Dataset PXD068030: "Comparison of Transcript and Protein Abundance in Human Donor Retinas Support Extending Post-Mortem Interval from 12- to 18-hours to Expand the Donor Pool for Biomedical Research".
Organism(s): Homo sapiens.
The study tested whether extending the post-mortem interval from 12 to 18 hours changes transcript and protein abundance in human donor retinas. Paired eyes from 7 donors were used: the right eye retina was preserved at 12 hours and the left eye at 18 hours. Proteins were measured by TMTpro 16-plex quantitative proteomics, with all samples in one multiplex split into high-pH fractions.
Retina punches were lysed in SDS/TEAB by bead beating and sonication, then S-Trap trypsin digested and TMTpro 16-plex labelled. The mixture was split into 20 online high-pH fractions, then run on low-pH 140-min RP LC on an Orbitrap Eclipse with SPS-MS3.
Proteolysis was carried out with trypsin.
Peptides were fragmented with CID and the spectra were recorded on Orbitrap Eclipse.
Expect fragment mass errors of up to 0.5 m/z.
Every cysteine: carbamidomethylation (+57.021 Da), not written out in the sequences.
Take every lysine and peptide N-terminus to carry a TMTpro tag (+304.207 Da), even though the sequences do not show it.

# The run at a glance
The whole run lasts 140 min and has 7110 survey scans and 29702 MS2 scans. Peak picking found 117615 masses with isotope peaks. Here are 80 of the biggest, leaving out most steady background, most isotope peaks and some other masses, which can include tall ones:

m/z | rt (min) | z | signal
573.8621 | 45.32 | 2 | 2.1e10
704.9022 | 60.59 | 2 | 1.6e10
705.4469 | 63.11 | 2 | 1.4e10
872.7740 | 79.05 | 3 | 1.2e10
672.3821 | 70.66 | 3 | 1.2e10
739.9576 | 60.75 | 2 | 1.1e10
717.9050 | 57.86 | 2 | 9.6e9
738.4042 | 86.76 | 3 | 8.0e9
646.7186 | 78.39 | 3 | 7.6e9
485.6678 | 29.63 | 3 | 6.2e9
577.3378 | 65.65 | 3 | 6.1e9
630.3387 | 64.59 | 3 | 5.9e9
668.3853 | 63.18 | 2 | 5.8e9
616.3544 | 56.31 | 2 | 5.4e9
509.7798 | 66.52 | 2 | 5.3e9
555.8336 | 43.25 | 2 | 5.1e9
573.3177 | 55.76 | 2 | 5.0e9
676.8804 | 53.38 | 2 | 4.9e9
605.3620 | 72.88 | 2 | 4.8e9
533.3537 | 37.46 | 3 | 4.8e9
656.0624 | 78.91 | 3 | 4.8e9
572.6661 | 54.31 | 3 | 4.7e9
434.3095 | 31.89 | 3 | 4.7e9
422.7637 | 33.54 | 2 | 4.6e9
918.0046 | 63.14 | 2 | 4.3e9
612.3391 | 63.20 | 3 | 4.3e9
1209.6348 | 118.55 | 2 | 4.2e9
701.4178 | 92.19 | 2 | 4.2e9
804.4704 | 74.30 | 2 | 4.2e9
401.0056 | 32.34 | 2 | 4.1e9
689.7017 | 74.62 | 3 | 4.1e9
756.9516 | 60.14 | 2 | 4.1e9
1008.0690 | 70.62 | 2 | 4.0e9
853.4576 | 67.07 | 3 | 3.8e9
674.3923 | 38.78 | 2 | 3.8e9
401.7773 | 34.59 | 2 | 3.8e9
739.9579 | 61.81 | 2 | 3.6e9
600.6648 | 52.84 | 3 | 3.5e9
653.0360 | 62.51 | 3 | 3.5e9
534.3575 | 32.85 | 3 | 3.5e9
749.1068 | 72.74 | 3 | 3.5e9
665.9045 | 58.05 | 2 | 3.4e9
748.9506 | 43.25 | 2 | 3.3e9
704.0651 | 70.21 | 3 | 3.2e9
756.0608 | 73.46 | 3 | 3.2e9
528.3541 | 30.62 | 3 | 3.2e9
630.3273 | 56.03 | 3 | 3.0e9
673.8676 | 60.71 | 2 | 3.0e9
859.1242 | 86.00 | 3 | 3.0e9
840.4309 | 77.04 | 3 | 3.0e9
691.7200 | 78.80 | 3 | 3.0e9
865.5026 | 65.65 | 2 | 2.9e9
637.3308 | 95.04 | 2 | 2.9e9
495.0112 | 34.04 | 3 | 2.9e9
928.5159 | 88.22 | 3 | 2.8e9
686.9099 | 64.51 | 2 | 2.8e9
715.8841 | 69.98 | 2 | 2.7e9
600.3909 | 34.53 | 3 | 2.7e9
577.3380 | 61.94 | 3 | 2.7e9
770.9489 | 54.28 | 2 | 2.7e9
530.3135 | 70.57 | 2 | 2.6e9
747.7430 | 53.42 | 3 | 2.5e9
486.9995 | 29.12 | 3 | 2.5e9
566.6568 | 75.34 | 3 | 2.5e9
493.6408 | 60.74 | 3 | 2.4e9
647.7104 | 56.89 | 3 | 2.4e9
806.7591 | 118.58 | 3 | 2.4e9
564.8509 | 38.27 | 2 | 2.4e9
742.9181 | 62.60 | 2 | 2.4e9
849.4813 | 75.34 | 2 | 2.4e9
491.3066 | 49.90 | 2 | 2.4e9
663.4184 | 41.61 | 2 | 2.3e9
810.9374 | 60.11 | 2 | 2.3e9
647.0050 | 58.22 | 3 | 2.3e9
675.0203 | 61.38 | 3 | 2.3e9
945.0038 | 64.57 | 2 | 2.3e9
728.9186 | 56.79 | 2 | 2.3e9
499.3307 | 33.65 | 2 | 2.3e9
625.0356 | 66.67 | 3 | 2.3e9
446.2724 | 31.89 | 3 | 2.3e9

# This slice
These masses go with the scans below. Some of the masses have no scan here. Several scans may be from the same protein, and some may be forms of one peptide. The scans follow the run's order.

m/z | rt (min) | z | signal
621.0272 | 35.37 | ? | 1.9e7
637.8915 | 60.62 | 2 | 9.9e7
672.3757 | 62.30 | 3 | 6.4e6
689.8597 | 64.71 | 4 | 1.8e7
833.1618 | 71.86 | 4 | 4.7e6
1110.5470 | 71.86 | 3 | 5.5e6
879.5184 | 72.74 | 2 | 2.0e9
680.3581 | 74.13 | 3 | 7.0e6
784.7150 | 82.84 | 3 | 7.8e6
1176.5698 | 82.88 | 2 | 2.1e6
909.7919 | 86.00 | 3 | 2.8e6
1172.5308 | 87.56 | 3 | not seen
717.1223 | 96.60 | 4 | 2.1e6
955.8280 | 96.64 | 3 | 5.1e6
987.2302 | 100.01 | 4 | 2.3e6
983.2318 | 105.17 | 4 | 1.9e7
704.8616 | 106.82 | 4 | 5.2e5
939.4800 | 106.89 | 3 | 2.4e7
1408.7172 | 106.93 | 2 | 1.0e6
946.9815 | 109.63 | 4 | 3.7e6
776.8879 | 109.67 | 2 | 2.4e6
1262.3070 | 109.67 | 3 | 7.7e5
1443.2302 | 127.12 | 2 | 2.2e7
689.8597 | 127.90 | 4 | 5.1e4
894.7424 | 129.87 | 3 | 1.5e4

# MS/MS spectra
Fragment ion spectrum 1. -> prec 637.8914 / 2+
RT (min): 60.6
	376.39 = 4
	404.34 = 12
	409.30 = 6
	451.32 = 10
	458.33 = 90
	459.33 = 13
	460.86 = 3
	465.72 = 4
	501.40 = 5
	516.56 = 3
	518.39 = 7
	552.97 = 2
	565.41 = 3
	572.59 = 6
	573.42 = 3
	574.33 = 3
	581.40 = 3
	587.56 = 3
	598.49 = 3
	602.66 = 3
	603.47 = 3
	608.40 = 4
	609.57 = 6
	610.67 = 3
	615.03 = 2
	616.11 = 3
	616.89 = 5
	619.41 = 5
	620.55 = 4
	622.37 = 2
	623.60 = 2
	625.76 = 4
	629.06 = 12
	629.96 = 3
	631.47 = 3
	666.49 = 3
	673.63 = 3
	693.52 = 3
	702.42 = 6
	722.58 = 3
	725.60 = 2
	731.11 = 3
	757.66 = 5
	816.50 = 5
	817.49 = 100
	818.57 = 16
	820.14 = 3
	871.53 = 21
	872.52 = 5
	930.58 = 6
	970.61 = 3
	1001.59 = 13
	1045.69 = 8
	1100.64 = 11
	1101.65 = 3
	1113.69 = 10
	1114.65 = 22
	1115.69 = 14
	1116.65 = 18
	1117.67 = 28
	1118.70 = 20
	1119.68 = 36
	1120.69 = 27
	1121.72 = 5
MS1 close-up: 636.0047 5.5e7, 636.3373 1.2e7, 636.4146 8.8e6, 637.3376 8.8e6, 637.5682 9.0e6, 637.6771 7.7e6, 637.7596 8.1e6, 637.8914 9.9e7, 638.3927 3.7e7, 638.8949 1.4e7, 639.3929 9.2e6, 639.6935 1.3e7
Candidates:
* VNIADLAVR: 99%
Source protein: Contactin-associated protein 1 (CNTNAP1, P78357)
Fragment assignments:
458.33,y4
871.53,y8
404.34,b1
518.39,b2
631.47,b3
702.42,b4
817.49,b5
930.58,b6
1001.59,b7
1100.64,b8
501.40,b2-NH3
376.39,a1
603.47,a3
629.06,p-H2O^2+
459.33,y4 isotope
818.57,b5 isotope
872.52,y8 isotope
1101.65,b8 isotope

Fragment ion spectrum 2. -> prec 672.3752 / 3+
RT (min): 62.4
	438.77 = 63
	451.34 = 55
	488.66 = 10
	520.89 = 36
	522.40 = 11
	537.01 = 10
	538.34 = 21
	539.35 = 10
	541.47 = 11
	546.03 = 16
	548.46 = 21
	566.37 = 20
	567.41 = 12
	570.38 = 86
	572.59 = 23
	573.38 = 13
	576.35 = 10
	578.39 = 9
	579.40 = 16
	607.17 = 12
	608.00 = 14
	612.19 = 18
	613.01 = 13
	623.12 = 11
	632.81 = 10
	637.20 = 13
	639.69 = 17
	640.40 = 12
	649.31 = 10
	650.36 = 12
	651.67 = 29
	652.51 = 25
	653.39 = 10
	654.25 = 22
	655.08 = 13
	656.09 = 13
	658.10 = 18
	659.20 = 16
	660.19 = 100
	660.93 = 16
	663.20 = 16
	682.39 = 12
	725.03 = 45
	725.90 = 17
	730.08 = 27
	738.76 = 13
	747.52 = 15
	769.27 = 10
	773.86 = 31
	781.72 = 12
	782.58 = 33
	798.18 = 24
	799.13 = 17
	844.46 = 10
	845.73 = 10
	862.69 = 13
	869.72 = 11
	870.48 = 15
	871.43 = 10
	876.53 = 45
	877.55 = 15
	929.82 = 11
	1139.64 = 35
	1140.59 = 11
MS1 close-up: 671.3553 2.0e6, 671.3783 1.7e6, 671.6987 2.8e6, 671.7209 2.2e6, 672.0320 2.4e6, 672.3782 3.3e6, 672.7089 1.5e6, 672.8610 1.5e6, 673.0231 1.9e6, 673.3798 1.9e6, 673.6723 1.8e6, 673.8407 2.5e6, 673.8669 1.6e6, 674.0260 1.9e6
Candidates:
* DFYNPVVPEAQK: 99%
Source protein: Claudin-3 (CLDN3, O15551)
Fragment assignments:
451.34,y1
579.40,y2
650.36,y3
876.53,y5
438.77,y5^2+
725.03,y10^2+
844.46,b4
520.89,b6^2+
1139.64,b7
570.38,b7^2+
773.86,b11-H2O^2+
877.55,y5 isotope
1140.59,b7 isotope

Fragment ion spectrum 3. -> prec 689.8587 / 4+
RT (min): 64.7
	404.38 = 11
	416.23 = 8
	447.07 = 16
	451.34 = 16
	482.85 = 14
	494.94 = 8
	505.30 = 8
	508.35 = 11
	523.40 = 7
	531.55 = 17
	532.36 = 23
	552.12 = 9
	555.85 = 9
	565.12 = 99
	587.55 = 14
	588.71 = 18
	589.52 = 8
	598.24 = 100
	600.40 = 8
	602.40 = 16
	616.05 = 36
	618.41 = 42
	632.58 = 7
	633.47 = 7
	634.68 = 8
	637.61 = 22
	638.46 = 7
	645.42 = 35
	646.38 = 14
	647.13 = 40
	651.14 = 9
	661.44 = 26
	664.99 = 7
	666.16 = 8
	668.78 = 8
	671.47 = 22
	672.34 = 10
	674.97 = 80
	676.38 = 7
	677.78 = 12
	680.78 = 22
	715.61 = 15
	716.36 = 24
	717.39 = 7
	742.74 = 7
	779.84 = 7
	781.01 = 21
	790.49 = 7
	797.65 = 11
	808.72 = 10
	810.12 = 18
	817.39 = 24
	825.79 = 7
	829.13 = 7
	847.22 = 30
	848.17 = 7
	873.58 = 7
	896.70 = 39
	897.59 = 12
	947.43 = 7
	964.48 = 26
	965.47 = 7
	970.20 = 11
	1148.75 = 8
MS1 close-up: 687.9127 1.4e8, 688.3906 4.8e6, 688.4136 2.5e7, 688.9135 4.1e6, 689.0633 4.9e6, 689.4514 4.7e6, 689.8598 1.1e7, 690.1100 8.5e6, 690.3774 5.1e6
Candidates:
* ALGISPFHEHAEVVFTANDSGPR picked at isotope +1: 98%
Source protein: Transthyretin (TTR, P02766)
Fragment assignments:
416.23,y4
645.42,y6
716.36,y7
817.39,y8
964.48,y9
482.85,y9^2+
797.65,b12^2+
847.22,b13^2+
565.12,b13^3+
896.70,b14^2+
598.24,b14^3+
970.20,b15^2+
647.13,b15^3+
810.12,b20^3+
947.43,y9-NH3
532.36,y10^2+ or b12^3+
717.39,y7 isotope
965.47,y9 isotope

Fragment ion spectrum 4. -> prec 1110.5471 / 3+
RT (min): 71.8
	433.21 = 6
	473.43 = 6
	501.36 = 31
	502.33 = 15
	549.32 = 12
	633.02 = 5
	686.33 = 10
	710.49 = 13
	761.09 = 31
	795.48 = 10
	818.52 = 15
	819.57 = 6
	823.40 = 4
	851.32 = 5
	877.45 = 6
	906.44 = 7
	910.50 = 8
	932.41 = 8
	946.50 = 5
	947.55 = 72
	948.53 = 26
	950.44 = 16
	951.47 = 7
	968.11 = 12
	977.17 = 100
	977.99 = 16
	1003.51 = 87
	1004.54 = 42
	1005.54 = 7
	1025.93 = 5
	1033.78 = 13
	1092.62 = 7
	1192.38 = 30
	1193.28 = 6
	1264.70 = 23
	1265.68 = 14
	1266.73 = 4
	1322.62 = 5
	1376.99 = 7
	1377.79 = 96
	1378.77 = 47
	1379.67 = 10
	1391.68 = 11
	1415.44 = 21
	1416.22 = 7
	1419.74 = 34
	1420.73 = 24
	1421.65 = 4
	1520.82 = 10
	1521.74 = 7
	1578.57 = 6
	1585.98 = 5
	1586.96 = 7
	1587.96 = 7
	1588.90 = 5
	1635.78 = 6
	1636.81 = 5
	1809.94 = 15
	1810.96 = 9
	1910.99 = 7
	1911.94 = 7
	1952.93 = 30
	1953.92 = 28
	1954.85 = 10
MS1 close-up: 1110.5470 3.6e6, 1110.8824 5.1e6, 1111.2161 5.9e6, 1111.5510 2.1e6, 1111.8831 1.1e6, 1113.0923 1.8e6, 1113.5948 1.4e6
Candidates:
* PVPGYEPGYIPGYDTPGYVPGYHGPGYR: 99%
Source protein: Contactin-associated protein 1 (CNTNAP1, P78357)
Fragment assignments:
549.32,y5
686.33,y6
906.44,y8
1003.51,y9
1265.68,y11
1322.62,y12
1419.74,y13
710.49,y13^2+
1520.82,y14
761.09,y14^2+
1635.78,y15
1952.93,y18
977.17,y18^2+
1033.78,y19^2+
1192.38,y22^2+
795.48,y22^3+
1415.44,y26^2+
501.36,b2
947.55,b6
1264.70,b9
1377.79,b10
1809.94,b14
1910.99,b15
1391.68,b23^2+
1578.57,b27^2+
968.11,y18-H2O^2+
473.43,a2
818.52,b5 or y15^2+
948.53,b6 isotope
1266.73,y11 isotope
1378.77,b10 isotope
1420.73,y13 isotope
1521.74,y14 isotope
1636.81,y15 isotope
1810.96,b14 isotope
1911.94,b15 isotope
1953.92,y18 isotope

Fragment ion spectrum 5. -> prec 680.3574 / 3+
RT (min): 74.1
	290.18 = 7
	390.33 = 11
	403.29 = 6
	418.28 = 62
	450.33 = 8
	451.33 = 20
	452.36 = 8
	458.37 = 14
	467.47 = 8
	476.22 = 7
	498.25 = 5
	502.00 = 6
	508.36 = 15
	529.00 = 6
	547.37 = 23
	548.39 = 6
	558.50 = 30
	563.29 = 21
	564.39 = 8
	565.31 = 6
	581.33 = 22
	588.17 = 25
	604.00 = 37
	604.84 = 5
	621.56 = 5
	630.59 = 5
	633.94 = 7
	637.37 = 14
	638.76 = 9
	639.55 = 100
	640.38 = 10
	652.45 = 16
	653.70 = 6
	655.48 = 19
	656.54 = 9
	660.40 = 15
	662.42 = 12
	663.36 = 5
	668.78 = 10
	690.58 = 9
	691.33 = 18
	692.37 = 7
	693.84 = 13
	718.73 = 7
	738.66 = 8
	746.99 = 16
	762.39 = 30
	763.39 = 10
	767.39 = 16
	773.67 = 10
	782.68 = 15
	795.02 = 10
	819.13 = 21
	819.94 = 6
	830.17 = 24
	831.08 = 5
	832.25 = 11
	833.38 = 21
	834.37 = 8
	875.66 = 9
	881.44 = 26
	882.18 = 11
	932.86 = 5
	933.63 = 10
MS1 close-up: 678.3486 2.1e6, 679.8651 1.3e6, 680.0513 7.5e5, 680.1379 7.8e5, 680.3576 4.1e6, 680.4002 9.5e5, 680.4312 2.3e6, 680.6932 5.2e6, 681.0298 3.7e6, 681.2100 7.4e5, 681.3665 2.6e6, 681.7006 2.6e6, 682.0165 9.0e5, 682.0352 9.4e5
Candidates:
* EILTTACLAAQCIDR: 99%
Source protein: Myotubularin-related protein 9 (MTMR9, Q96QG7)
Fragment assignments:
290.18,y2
403.29,y3
563.29,y4
691.33,y5
762.39,y6
833.38,y7
690.58,y12^2+
746.99,y13^2+
547.37,b2
660.40,b3
933.63,b6
604.00,b8^2+
639.55,b9^2+
819.13,b12^2+
875.66,b13^2+
548.39,b2 isotope
564.39,y4 isotope
692.37,y5 isotope
763.39,y6 isotope
834.37,y7 isotope

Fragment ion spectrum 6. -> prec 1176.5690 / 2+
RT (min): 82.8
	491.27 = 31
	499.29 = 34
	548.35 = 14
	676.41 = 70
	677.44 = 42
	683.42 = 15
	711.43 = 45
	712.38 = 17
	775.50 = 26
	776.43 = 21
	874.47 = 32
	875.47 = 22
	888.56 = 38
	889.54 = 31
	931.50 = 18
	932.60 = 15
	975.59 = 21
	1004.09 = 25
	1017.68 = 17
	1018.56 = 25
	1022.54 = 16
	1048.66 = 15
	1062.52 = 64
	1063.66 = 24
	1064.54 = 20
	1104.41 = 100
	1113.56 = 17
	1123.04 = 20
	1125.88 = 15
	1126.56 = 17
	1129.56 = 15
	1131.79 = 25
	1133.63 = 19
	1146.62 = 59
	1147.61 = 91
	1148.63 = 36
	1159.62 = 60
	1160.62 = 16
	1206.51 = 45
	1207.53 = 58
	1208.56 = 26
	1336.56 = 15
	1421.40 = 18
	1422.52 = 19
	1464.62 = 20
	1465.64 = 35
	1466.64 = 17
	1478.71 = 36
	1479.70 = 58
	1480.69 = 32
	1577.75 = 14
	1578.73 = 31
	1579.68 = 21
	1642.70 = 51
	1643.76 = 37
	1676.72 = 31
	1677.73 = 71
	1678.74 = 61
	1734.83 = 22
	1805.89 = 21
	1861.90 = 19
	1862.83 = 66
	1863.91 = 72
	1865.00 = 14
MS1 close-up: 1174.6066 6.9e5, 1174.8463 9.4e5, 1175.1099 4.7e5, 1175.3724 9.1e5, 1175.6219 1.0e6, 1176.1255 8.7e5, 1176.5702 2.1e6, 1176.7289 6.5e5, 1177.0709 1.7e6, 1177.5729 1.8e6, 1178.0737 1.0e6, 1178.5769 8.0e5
Candidates:
* WGYYGCDEELVGPLYAR: 99%
Source protein: Contactin-associated protein 1 (CNTNAP1, P78357)
Fragment assignments:
676.41,y6
775.50,y7
888.56,y8
1017.68,y9
1146.62,y10
1478.71,y13
1861.90,y16
491.27,b1
548.35,b2
711.43,b3
874.47,b4
931.50,b5
1206.51,b7
1464.62,b9
1577.75,b10
1676.72,b11
1129.56,y10-NH3
683.42,a3
712.38,b3 isotope
875.47,b4 isotope

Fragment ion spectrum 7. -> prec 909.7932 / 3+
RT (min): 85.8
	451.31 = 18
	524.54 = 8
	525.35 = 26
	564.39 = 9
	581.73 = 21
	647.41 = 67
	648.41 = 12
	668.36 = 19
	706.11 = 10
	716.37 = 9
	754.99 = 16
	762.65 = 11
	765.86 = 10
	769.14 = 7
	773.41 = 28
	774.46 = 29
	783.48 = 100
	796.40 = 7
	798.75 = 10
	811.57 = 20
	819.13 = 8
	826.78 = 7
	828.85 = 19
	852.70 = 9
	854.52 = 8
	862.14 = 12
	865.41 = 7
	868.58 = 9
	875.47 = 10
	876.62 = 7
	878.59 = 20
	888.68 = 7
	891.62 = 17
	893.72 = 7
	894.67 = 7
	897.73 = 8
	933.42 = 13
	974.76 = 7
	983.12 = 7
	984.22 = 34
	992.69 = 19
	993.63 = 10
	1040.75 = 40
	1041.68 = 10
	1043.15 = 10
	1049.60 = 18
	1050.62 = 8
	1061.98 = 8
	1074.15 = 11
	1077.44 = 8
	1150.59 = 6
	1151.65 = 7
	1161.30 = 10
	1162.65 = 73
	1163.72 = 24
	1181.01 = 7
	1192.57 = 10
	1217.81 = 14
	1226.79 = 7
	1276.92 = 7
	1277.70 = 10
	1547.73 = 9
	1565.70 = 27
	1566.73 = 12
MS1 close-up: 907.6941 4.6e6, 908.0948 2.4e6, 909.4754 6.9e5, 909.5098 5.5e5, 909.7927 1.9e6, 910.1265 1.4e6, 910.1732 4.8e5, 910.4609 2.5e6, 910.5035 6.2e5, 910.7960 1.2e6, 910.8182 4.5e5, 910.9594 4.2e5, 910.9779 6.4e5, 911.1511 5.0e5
Candidates:
* LSYPLGGGLPFEDGSCGPETLTR: 99%
Source protein: WD repeat-containing protein 81 (WDR81, Q562E7)
Fragment assignments:
716.37,y6
773.41,y7
933.42,y8
1077.44,y10
1192.57,y11
1565.70,y14
783.48,y14^2+
868.58,y16^2+
668.36,b3
878.59,b5
992.69,b7
1049.60,b8
1162.65,b9
854.52,b14^2+
1226.79,b21^2+
774.46,y14-H2O^2+
1161.30,b20-H2O^2+
1217.81,b21-H2O^2+
993.63,b7 isotope
1050.62,b8 isotope
1163.72,b9 isotope
1566.73,y14 isotope

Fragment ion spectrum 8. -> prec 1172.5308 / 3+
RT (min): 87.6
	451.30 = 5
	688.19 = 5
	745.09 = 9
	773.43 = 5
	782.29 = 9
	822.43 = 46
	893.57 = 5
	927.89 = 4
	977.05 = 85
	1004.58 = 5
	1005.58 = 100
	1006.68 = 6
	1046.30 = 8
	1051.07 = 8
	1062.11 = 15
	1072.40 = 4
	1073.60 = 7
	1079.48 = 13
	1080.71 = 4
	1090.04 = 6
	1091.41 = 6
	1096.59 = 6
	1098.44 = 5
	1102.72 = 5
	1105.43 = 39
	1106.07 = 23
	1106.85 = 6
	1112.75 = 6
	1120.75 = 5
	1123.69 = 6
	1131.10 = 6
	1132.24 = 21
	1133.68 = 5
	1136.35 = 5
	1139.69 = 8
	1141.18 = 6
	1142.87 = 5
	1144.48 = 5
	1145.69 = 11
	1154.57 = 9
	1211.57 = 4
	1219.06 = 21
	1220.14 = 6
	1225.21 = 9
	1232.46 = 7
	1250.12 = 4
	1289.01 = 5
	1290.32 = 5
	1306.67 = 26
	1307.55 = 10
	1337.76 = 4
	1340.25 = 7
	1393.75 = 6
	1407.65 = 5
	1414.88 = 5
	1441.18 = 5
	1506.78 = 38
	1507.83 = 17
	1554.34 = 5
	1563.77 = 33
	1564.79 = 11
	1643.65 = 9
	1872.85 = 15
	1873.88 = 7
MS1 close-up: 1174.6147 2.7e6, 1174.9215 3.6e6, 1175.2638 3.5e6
Candidates:
* GWSGNSWGGISLGPPDPGPCGETYEDFDTR: 99%
Source protein: Small ribosomal subunit protein uS5m (MRPS5, P82675)
Fragment assignments:
782.29,y6
1046.30,y8
1232.46,y10
1643.65,y14
822.43,y14^2+
977.05,y17^2+
1005.58,y18^2+
1062.11,y19^2+
1105.43,y20^2+
1219.06,y23^2+
1441.18,y27^2+
1079.48,b7
1306.67,b10
1393.75,b11
1506.78,b12
1563.77,b13
1872.85,b16
1096.59,y20-H2O^2+
927.89,b16-H2O^2+
1133.68,b20-H2O^2+
1554.34,b27-H2O^2+
745.09,y12^2+ or b12-H2O^2+
1307.55,b10 isotope
1507.83,b12 isotope
1564.79,b13 isotope
1873.88,b16 isotope

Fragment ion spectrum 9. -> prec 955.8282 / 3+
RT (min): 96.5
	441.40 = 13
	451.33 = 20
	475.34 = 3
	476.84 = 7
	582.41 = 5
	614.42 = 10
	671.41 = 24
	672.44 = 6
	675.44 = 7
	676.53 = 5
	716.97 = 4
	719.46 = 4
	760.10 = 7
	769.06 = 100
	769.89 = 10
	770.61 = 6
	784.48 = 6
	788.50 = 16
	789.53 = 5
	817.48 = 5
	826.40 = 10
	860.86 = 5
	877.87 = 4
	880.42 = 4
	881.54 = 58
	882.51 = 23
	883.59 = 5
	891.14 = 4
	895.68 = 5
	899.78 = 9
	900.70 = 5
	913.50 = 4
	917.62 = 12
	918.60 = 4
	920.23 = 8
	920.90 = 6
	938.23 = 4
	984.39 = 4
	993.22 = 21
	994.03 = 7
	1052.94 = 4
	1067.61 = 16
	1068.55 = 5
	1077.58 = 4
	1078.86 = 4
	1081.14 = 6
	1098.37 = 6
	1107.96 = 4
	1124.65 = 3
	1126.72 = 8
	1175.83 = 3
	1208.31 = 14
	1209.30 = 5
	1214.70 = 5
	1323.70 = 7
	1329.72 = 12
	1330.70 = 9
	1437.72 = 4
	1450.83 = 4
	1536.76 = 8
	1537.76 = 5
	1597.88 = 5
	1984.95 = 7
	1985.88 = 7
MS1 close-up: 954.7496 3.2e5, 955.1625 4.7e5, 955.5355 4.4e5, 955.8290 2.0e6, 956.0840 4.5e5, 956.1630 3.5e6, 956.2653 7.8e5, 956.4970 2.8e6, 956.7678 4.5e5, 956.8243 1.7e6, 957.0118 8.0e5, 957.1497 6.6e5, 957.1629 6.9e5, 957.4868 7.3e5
Candidates:
* AVSIIECDMNVDFDAPLGYK: 99%
Source protein: Ubiquitin recognition factor in ER-associated degradation protein 1 (UFD1, Q92890)
Fragment assignments:
451.33,y1
614.42,y2
671.41,y3
784.48,y4
881.54,y5
441.40,y5^2+
476.84,y6^2+
1067.61,y7
1214.70,y8
1329.72,y9
475.34,b2
675.44,b4
788.50,b5
917.62,b6
1077.58,b7
1323.70,b9
1437.72,b10
719.46,b10^2+
1536.76,b11
769.06,b11^2+
826.40,b12^2+
899.78,b13^2+
1984.95,b15
993.22,b15^2+
1126.72,b18^2+
1208.31,b19^2+
770.61,b5-H2O
817.48,b12-H2O^2+
891.14,b13-H2O^2+
672.44,y3 isotope
789.53,b5 isotope
882.51,y5 isotope
918.60,b6 isotope
1068.55,y7 isotope
1330.70,y9 isotope
1537.76,b11 isotope
1985.88,b15 isotope

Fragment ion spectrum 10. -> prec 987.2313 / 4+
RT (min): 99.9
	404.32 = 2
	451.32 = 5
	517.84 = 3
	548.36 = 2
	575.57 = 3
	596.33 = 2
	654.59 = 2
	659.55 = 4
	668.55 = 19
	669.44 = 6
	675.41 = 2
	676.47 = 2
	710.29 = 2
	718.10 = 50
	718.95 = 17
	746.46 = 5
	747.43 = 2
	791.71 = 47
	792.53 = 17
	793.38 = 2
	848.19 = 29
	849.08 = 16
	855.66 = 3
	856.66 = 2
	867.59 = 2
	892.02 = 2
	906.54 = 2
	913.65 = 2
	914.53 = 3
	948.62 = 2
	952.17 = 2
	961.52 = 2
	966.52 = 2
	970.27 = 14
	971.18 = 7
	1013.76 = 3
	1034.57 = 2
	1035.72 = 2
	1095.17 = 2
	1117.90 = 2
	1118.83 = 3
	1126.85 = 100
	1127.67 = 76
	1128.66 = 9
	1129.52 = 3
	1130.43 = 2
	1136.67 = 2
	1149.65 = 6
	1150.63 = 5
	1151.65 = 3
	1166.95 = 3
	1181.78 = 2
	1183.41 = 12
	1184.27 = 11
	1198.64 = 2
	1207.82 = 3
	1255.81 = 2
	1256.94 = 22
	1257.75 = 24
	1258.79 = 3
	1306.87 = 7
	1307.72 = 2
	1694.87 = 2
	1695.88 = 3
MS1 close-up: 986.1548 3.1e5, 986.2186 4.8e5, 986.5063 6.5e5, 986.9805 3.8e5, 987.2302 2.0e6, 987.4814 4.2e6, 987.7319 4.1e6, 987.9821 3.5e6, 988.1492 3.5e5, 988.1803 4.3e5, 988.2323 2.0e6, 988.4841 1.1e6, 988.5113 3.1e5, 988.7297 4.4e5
Candidates:
* VSALACGADWVFLPESPPEEGWEEQM(+15.99)CVK: 75%
* VSALACGADWVFLPESP(+15.99)PEEGWEEQMCVK: 5%
Source protein: ATP-dependent 6-phosphofructokinase, platelet type (PFKP, Q01813)
Fragment assignments for the leading candidate:
451.32,y1
710.29,y3
970.27,y13^2+
1013.76,y14^2+
1126.85,y16^2+
1183.41,y17^2+
1256.94,y18^2+
404.32,b1
675.41,b4
746.46,b5
906.54,b6
1034.57,b8
1149.65,b9
668.55,b10^2+
718.10,b11^2+
791.71,b12^2+
1694.87,b13
848.19,b13^2+
747.43,b5 isotope
1150.63,b9 isotope

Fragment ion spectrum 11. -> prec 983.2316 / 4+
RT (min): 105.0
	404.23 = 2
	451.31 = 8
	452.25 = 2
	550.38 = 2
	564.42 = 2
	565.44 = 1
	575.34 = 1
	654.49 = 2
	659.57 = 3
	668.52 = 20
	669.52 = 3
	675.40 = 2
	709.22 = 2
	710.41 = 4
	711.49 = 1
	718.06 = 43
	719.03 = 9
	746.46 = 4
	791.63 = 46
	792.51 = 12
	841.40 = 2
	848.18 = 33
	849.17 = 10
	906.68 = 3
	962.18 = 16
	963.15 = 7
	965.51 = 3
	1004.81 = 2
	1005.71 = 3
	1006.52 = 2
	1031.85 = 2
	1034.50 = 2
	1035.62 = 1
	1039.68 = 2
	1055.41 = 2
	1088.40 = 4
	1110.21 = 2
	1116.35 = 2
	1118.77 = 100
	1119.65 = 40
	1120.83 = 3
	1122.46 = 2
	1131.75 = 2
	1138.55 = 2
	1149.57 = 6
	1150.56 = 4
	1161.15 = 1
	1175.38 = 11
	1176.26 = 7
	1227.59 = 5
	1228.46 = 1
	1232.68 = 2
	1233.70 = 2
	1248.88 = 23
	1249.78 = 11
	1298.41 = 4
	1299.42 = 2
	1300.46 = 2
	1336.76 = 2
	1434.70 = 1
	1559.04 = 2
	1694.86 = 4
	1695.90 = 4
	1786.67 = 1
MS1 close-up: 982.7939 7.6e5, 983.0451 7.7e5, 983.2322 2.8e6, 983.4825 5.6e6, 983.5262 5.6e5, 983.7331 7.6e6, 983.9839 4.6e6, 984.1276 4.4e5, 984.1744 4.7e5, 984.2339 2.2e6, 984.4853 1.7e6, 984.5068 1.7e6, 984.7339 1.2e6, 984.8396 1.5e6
Candidates:
* VSALACGADWVFLPESPPEEGWEEQMCVK: 99%
Source protein: ATP-dependent 6-phosphofructokinase, platelet type (PFKP, Q01813)
Fragment assignments:
451.31,y1
550.38,y2
710.41,y3
1227.59,y7
962.18,y13^2+
1005.71,y14^2+
1118.77,y16^2+
1175.38,y17^2+
1248.88,y18^2+
1298.41,y19^2+
404.23,b1
675.40,b4
746.46,b5
906.68,b6
1034.50,b8
1149.57,b9
668.52,b10^2+
1434.70,b11
718.06,b11^2+
791.63,b12^2+
1694.86,b13
848.18,b13^2+
452.25,y1 isotope
711.49,y3 isotope
1035.62,b8 isotope
1150.56,b9 isotope
1228.46,y7 isotope
1695.90,b13 isotope

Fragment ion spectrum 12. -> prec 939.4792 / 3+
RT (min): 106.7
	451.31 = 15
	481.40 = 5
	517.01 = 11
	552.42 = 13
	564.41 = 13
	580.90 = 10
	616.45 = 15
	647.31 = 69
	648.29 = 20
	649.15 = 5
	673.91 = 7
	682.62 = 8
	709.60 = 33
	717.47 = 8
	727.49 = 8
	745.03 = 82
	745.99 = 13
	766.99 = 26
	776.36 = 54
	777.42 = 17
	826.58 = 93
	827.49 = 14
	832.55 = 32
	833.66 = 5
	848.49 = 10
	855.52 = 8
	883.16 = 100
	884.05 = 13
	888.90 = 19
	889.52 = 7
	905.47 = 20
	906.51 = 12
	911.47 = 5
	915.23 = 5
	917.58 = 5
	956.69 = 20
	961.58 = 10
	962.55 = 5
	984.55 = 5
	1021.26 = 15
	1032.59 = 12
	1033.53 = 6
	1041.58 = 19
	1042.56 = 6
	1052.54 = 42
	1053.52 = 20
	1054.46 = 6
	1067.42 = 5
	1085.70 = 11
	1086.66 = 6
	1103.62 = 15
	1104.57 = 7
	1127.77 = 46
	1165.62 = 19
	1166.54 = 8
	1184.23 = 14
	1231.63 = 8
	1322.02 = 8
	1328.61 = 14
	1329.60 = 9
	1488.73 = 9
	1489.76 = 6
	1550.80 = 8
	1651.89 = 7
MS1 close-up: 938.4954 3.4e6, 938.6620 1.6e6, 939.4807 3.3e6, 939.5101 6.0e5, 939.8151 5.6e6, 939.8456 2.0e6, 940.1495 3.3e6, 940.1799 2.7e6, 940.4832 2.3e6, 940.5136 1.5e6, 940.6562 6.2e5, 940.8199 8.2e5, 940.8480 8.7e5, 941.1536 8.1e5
Candidates:
* LANMGGLAAGADAAYIFEEPFDIR: 99%
Source protein: ATP-dependent 6-phosphofructokinase, platelet type (PFKP, Q01813)
Fragment assignments:
647.31,y5
776.36,y6
905.47,y7
1052.54,y8
1165.62,y9
1328.61,y10
848.49,b6
961.58,b7
481.40,b7^2+
1032.59,b8
517.01,b8^2+
1103.62,b9
552.42,b9^2+
580.90,b10^2+
1231.63,b11
616.45,b11^2+
673.91,b12^2+
709.60,b13^2+
1488.73,b14
745.03,b14^2+
1651.89,b15
826.58,b15^2+
883.16,b16^2+
956.69,b17^2+
1021.26,b18^2+
717.47,b4-NH3
1085.70,b19^2+ or b9-H2O
648.29,y5 isotope
777.42,y6 isotope
906.51,y7 isotope
962.55,b7 isotope
1033.53,b8 isotope
1053.52,y8 isotope
1104.57,b9 isotope
1166.54,y9 isotope
1329.60,y10 isotope
1489.76,b14 isotope

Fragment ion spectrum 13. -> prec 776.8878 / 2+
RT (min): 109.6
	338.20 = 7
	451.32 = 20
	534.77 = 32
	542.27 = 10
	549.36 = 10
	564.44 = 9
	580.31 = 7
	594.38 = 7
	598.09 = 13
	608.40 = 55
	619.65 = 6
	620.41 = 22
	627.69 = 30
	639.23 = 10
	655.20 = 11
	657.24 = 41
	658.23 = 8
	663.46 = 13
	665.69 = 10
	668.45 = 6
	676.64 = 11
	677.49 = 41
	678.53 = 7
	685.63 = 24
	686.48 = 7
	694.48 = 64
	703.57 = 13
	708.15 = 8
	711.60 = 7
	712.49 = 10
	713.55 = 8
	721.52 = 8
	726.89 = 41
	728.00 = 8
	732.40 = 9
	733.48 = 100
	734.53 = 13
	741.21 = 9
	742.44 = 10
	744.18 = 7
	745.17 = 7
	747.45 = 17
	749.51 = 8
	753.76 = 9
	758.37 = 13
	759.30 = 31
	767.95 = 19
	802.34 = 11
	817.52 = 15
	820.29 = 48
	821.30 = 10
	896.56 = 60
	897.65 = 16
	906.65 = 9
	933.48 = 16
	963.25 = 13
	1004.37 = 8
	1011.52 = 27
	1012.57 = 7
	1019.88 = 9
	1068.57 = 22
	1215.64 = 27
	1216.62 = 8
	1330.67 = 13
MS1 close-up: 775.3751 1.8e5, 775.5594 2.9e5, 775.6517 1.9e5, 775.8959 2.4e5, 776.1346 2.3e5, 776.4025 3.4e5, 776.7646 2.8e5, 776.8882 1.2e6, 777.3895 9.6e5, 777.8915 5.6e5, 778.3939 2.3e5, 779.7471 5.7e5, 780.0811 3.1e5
Candidates:
* MLAIYDGFDGF: 99%
Source protein: ATP-dependent 6-phosphofructokinase, platelet type (PFKP, Q01813)
Fragment assignments:
338.20,y3
542.27,y5
657.24,y6
820.29,y7
933.48,y8
1004.37,y9
549.36,b2
620.41,b3
733.48,b4
896.56,b5
1011.52,b6
1068.57,b7
1215.64,b8
1330.67,b9
639.23,y6-H2O
802.34,y7-H2O
767.95,p-H2O^2+
658.23,y6 isotope
734.53,b4 isotope
821.30,y7 isotope
897.65,b5 isotope
1012.57,b6 isotope
1216.62,b8 isotope

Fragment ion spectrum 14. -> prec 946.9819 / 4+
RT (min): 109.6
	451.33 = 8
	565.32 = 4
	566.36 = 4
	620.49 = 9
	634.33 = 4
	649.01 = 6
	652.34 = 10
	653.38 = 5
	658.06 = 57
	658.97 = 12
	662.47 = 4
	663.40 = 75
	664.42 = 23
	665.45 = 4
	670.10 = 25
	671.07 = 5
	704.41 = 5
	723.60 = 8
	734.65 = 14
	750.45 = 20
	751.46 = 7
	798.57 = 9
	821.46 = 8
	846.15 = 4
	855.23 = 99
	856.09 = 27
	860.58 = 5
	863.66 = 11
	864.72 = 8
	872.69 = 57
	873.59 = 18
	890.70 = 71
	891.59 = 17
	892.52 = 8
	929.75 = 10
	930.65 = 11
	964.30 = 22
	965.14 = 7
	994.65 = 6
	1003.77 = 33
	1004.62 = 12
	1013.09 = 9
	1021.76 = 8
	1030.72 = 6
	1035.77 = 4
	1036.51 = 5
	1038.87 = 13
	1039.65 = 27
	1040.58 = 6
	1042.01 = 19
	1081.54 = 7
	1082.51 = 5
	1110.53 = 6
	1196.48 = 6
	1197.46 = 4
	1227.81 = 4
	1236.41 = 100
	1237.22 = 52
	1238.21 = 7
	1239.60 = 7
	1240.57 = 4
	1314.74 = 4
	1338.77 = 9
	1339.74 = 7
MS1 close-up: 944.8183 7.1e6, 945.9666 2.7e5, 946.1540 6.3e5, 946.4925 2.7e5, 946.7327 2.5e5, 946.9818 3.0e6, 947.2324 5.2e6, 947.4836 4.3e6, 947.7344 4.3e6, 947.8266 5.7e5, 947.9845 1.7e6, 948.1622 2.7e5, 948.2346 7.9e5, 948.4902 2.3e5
Candidates:
* NPVNYFAEVEQIAFDPSNMPPGIEASPDK: 99%
Source protein: Catalase (CAT, P04040)
Fragment assignments:
451.33,y1
566.36,y2
663.40,y3
750.45,y4
821.46,y5
1314.74,y10
658.06,y10^2+
723.60,y11^2+
872.69,y14^2+
1003.77,y16^2+
1038.87,y17^2+
1039.65,b6
1110.53,b7
1239.60,b8
620.49,b8^2+
1338.77,b9
670.10,b9^2+
734.65,b10^2+
798.57,b11^2+
855.23,b12^2+
890.70,b13^2+
964.30,b14^2+
1021.76,b15^2+
1236.41,b19^2+
863.66,y14-H2O^2+
664.42,y3 isotope
751.46,y4 isotope
1040.58,b6 isotope
1240.57,b8 isotope
1339.74,b9 isotope

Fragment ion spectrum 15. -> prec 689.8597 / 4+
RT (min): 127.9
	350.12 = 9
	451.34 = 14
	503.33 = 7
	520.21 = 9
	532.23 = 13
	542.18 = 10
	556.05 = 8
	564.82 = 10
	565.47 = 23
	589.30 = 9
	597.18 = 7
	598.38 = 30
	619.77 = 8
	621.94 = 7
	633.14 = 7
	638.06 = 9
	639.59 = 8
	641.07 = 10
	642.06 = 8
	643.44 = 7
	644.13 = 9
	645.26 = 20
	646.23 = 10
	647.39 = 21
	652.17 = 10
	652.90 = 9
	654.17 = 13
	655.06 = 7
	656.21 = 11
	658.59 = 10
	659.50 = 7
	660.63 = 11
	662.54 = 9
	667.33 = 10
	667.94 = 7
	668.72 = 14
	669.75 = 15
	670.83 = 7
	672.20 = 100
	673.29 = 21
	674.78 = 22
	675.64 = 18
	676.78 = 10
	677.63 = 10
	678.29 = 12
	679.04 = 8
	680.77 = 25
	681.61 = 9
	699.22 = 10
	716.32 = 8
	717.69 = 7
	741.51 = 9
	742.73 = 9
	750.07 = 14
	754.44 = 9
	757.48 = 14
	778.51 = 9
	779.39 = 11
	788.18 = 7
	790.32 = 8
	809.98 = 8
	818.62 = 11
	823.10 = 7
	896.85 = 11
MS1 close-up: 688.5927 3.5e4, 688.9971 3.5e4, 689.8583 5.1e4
Candidates:
* ALGISPFHEHAEVVFTANDSGPR picked at isotope +1: 99%
Source protein: Transthyretin (TTR, P02766)
Fragment assignments:
645.26,y6
716.32,y7

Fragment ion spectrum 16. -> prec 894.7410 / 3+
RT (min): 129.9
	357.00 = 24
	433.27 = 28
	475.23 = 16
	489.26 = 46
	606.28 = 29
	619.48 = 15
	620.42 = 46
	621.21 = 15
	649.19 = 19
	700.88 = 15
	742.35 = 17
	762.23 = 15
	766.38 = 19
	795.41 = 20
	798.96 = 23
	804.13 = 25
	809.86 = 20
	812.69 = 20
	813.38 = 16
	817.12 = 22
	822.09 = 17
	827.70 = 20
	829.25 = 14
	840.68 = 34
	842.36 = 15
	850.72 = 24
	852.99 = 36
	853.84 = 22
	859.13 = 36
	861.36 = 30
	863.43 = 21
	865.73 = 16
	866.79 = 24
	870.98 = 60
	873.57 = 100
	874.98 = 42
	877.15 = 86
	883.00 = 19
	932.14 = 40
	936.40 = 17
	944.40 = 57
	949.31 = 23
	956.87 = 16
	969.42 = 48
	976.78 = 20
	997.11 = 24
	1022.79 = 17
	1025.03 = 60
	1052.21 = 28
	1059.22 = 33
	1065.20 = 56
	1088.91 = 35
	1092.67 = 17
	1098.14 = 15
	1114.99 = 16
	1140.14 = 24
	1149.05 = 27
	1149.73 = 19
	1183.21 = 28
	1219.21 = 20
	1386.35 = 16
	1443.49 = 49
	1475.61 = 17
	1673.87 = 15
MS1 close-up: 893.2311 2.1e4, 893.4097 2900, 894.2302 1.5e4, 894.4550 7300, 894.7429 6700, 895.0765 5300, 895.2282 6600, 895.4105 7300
Candidates: no confident match

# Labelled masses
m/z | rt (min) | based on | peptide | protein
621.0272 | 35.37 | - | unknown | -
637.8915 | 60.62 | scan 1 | VNIADLAVR | CNTNAP1
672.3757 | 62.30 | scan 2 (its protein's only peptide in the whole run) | DFYNPVVPEAQK | CLDN3 (rests on one peptide)
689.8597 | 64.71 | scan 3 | ALGISPFHEHAEVVFTANDSGPR picked at isotope +1 | TTR
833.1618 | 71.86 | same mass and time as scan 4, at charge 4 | PVPGYEPGYIPGYDTPGYVPGYHGPGYR | CNTNAP1
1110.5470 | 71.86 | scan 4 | PVPGYEPGYIPGYDTPGYVPGYHGPGYR | CNTNAP1
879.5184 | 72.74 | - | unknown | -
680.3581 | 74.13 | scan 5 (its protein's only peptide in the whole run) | EILTTACLAAQCIDR | MTMR9 (rests on one peptide)
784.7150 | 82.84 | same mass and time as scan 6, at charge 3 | WGYYGCDEELVGPLYAR | CNTNAP1
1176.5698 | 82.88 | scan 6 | WGYYGCDEELVGPLYAR | CNTNAP1
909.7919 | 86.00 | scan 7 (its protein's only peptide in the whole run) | LSYPLGGGLPFEDGSCGPETLTR | WDR81 (rests on one peptide)
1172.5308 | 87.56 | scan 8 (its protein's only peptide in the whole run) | GWSGNSWGGISLGPPDPGPCGETYEDFDTR | MRPS5 (rests on one peptide)
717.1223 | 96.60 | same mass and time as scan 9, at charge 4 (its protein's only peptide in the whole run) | AVSIIECDMNVDFDAPLGYK | UFD1 (rests on one peptide)
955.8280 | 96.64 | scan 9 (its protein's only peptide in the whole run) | AVSIIECDMNVDFDAPLGYK | UFD1 (rests on one peptide)
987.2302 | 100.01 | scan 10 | VSALACGADWVFLPESPPEEGWEEQM(+15.99)CVK (site uncertain) | PFKP
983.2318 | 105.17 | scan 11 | VSALACGADWVFLPESPPEEGWEEQMCVK | PFKP
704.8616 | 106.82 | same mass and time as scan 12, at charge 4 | LANMGGLAAGADAAYIFEEPFDIR | PFKP
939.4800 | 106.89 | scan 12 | LANMGGLAAGADAAYIFEEPFDIR | PFKP
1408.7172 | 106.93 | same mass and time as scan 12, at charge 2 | LANMGGLAAGADAAYIFEEPFDIR | PFKP
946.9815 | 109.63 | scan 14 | NPVNYFAEVEQIAFDPSNMPPGIEASPDK | CAT
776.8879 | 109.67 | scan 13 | MLAIYDGFDGF | PFKP
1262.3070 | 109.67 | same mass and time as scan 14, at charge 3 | NPVNYFAEVEQIAFDPSNMPPGIEASPDK | CAT
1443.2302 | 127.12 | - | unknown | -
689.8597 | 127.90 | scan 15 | ALGISPFHEHAEVVFTANDSGPR picked at isotope +1 | TTR
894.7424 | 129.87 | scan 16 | unknown | -

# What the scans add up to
- Scans 1, 4 and 6: 3 peptides of Contactin-associated protein 1 (CNTNAP1, P78357). These scans cover residues 20-36, 332-340 and 1031-1058 of its 1384 residues.
- Scans 10, 11, 12 and 13: 3 peptides of ATP-dependent 6-phosphofructokinase, platelet type (PFKP, Q01813). These scans cover residues 227-255, 443-453 and 590-613 of its 784 residues.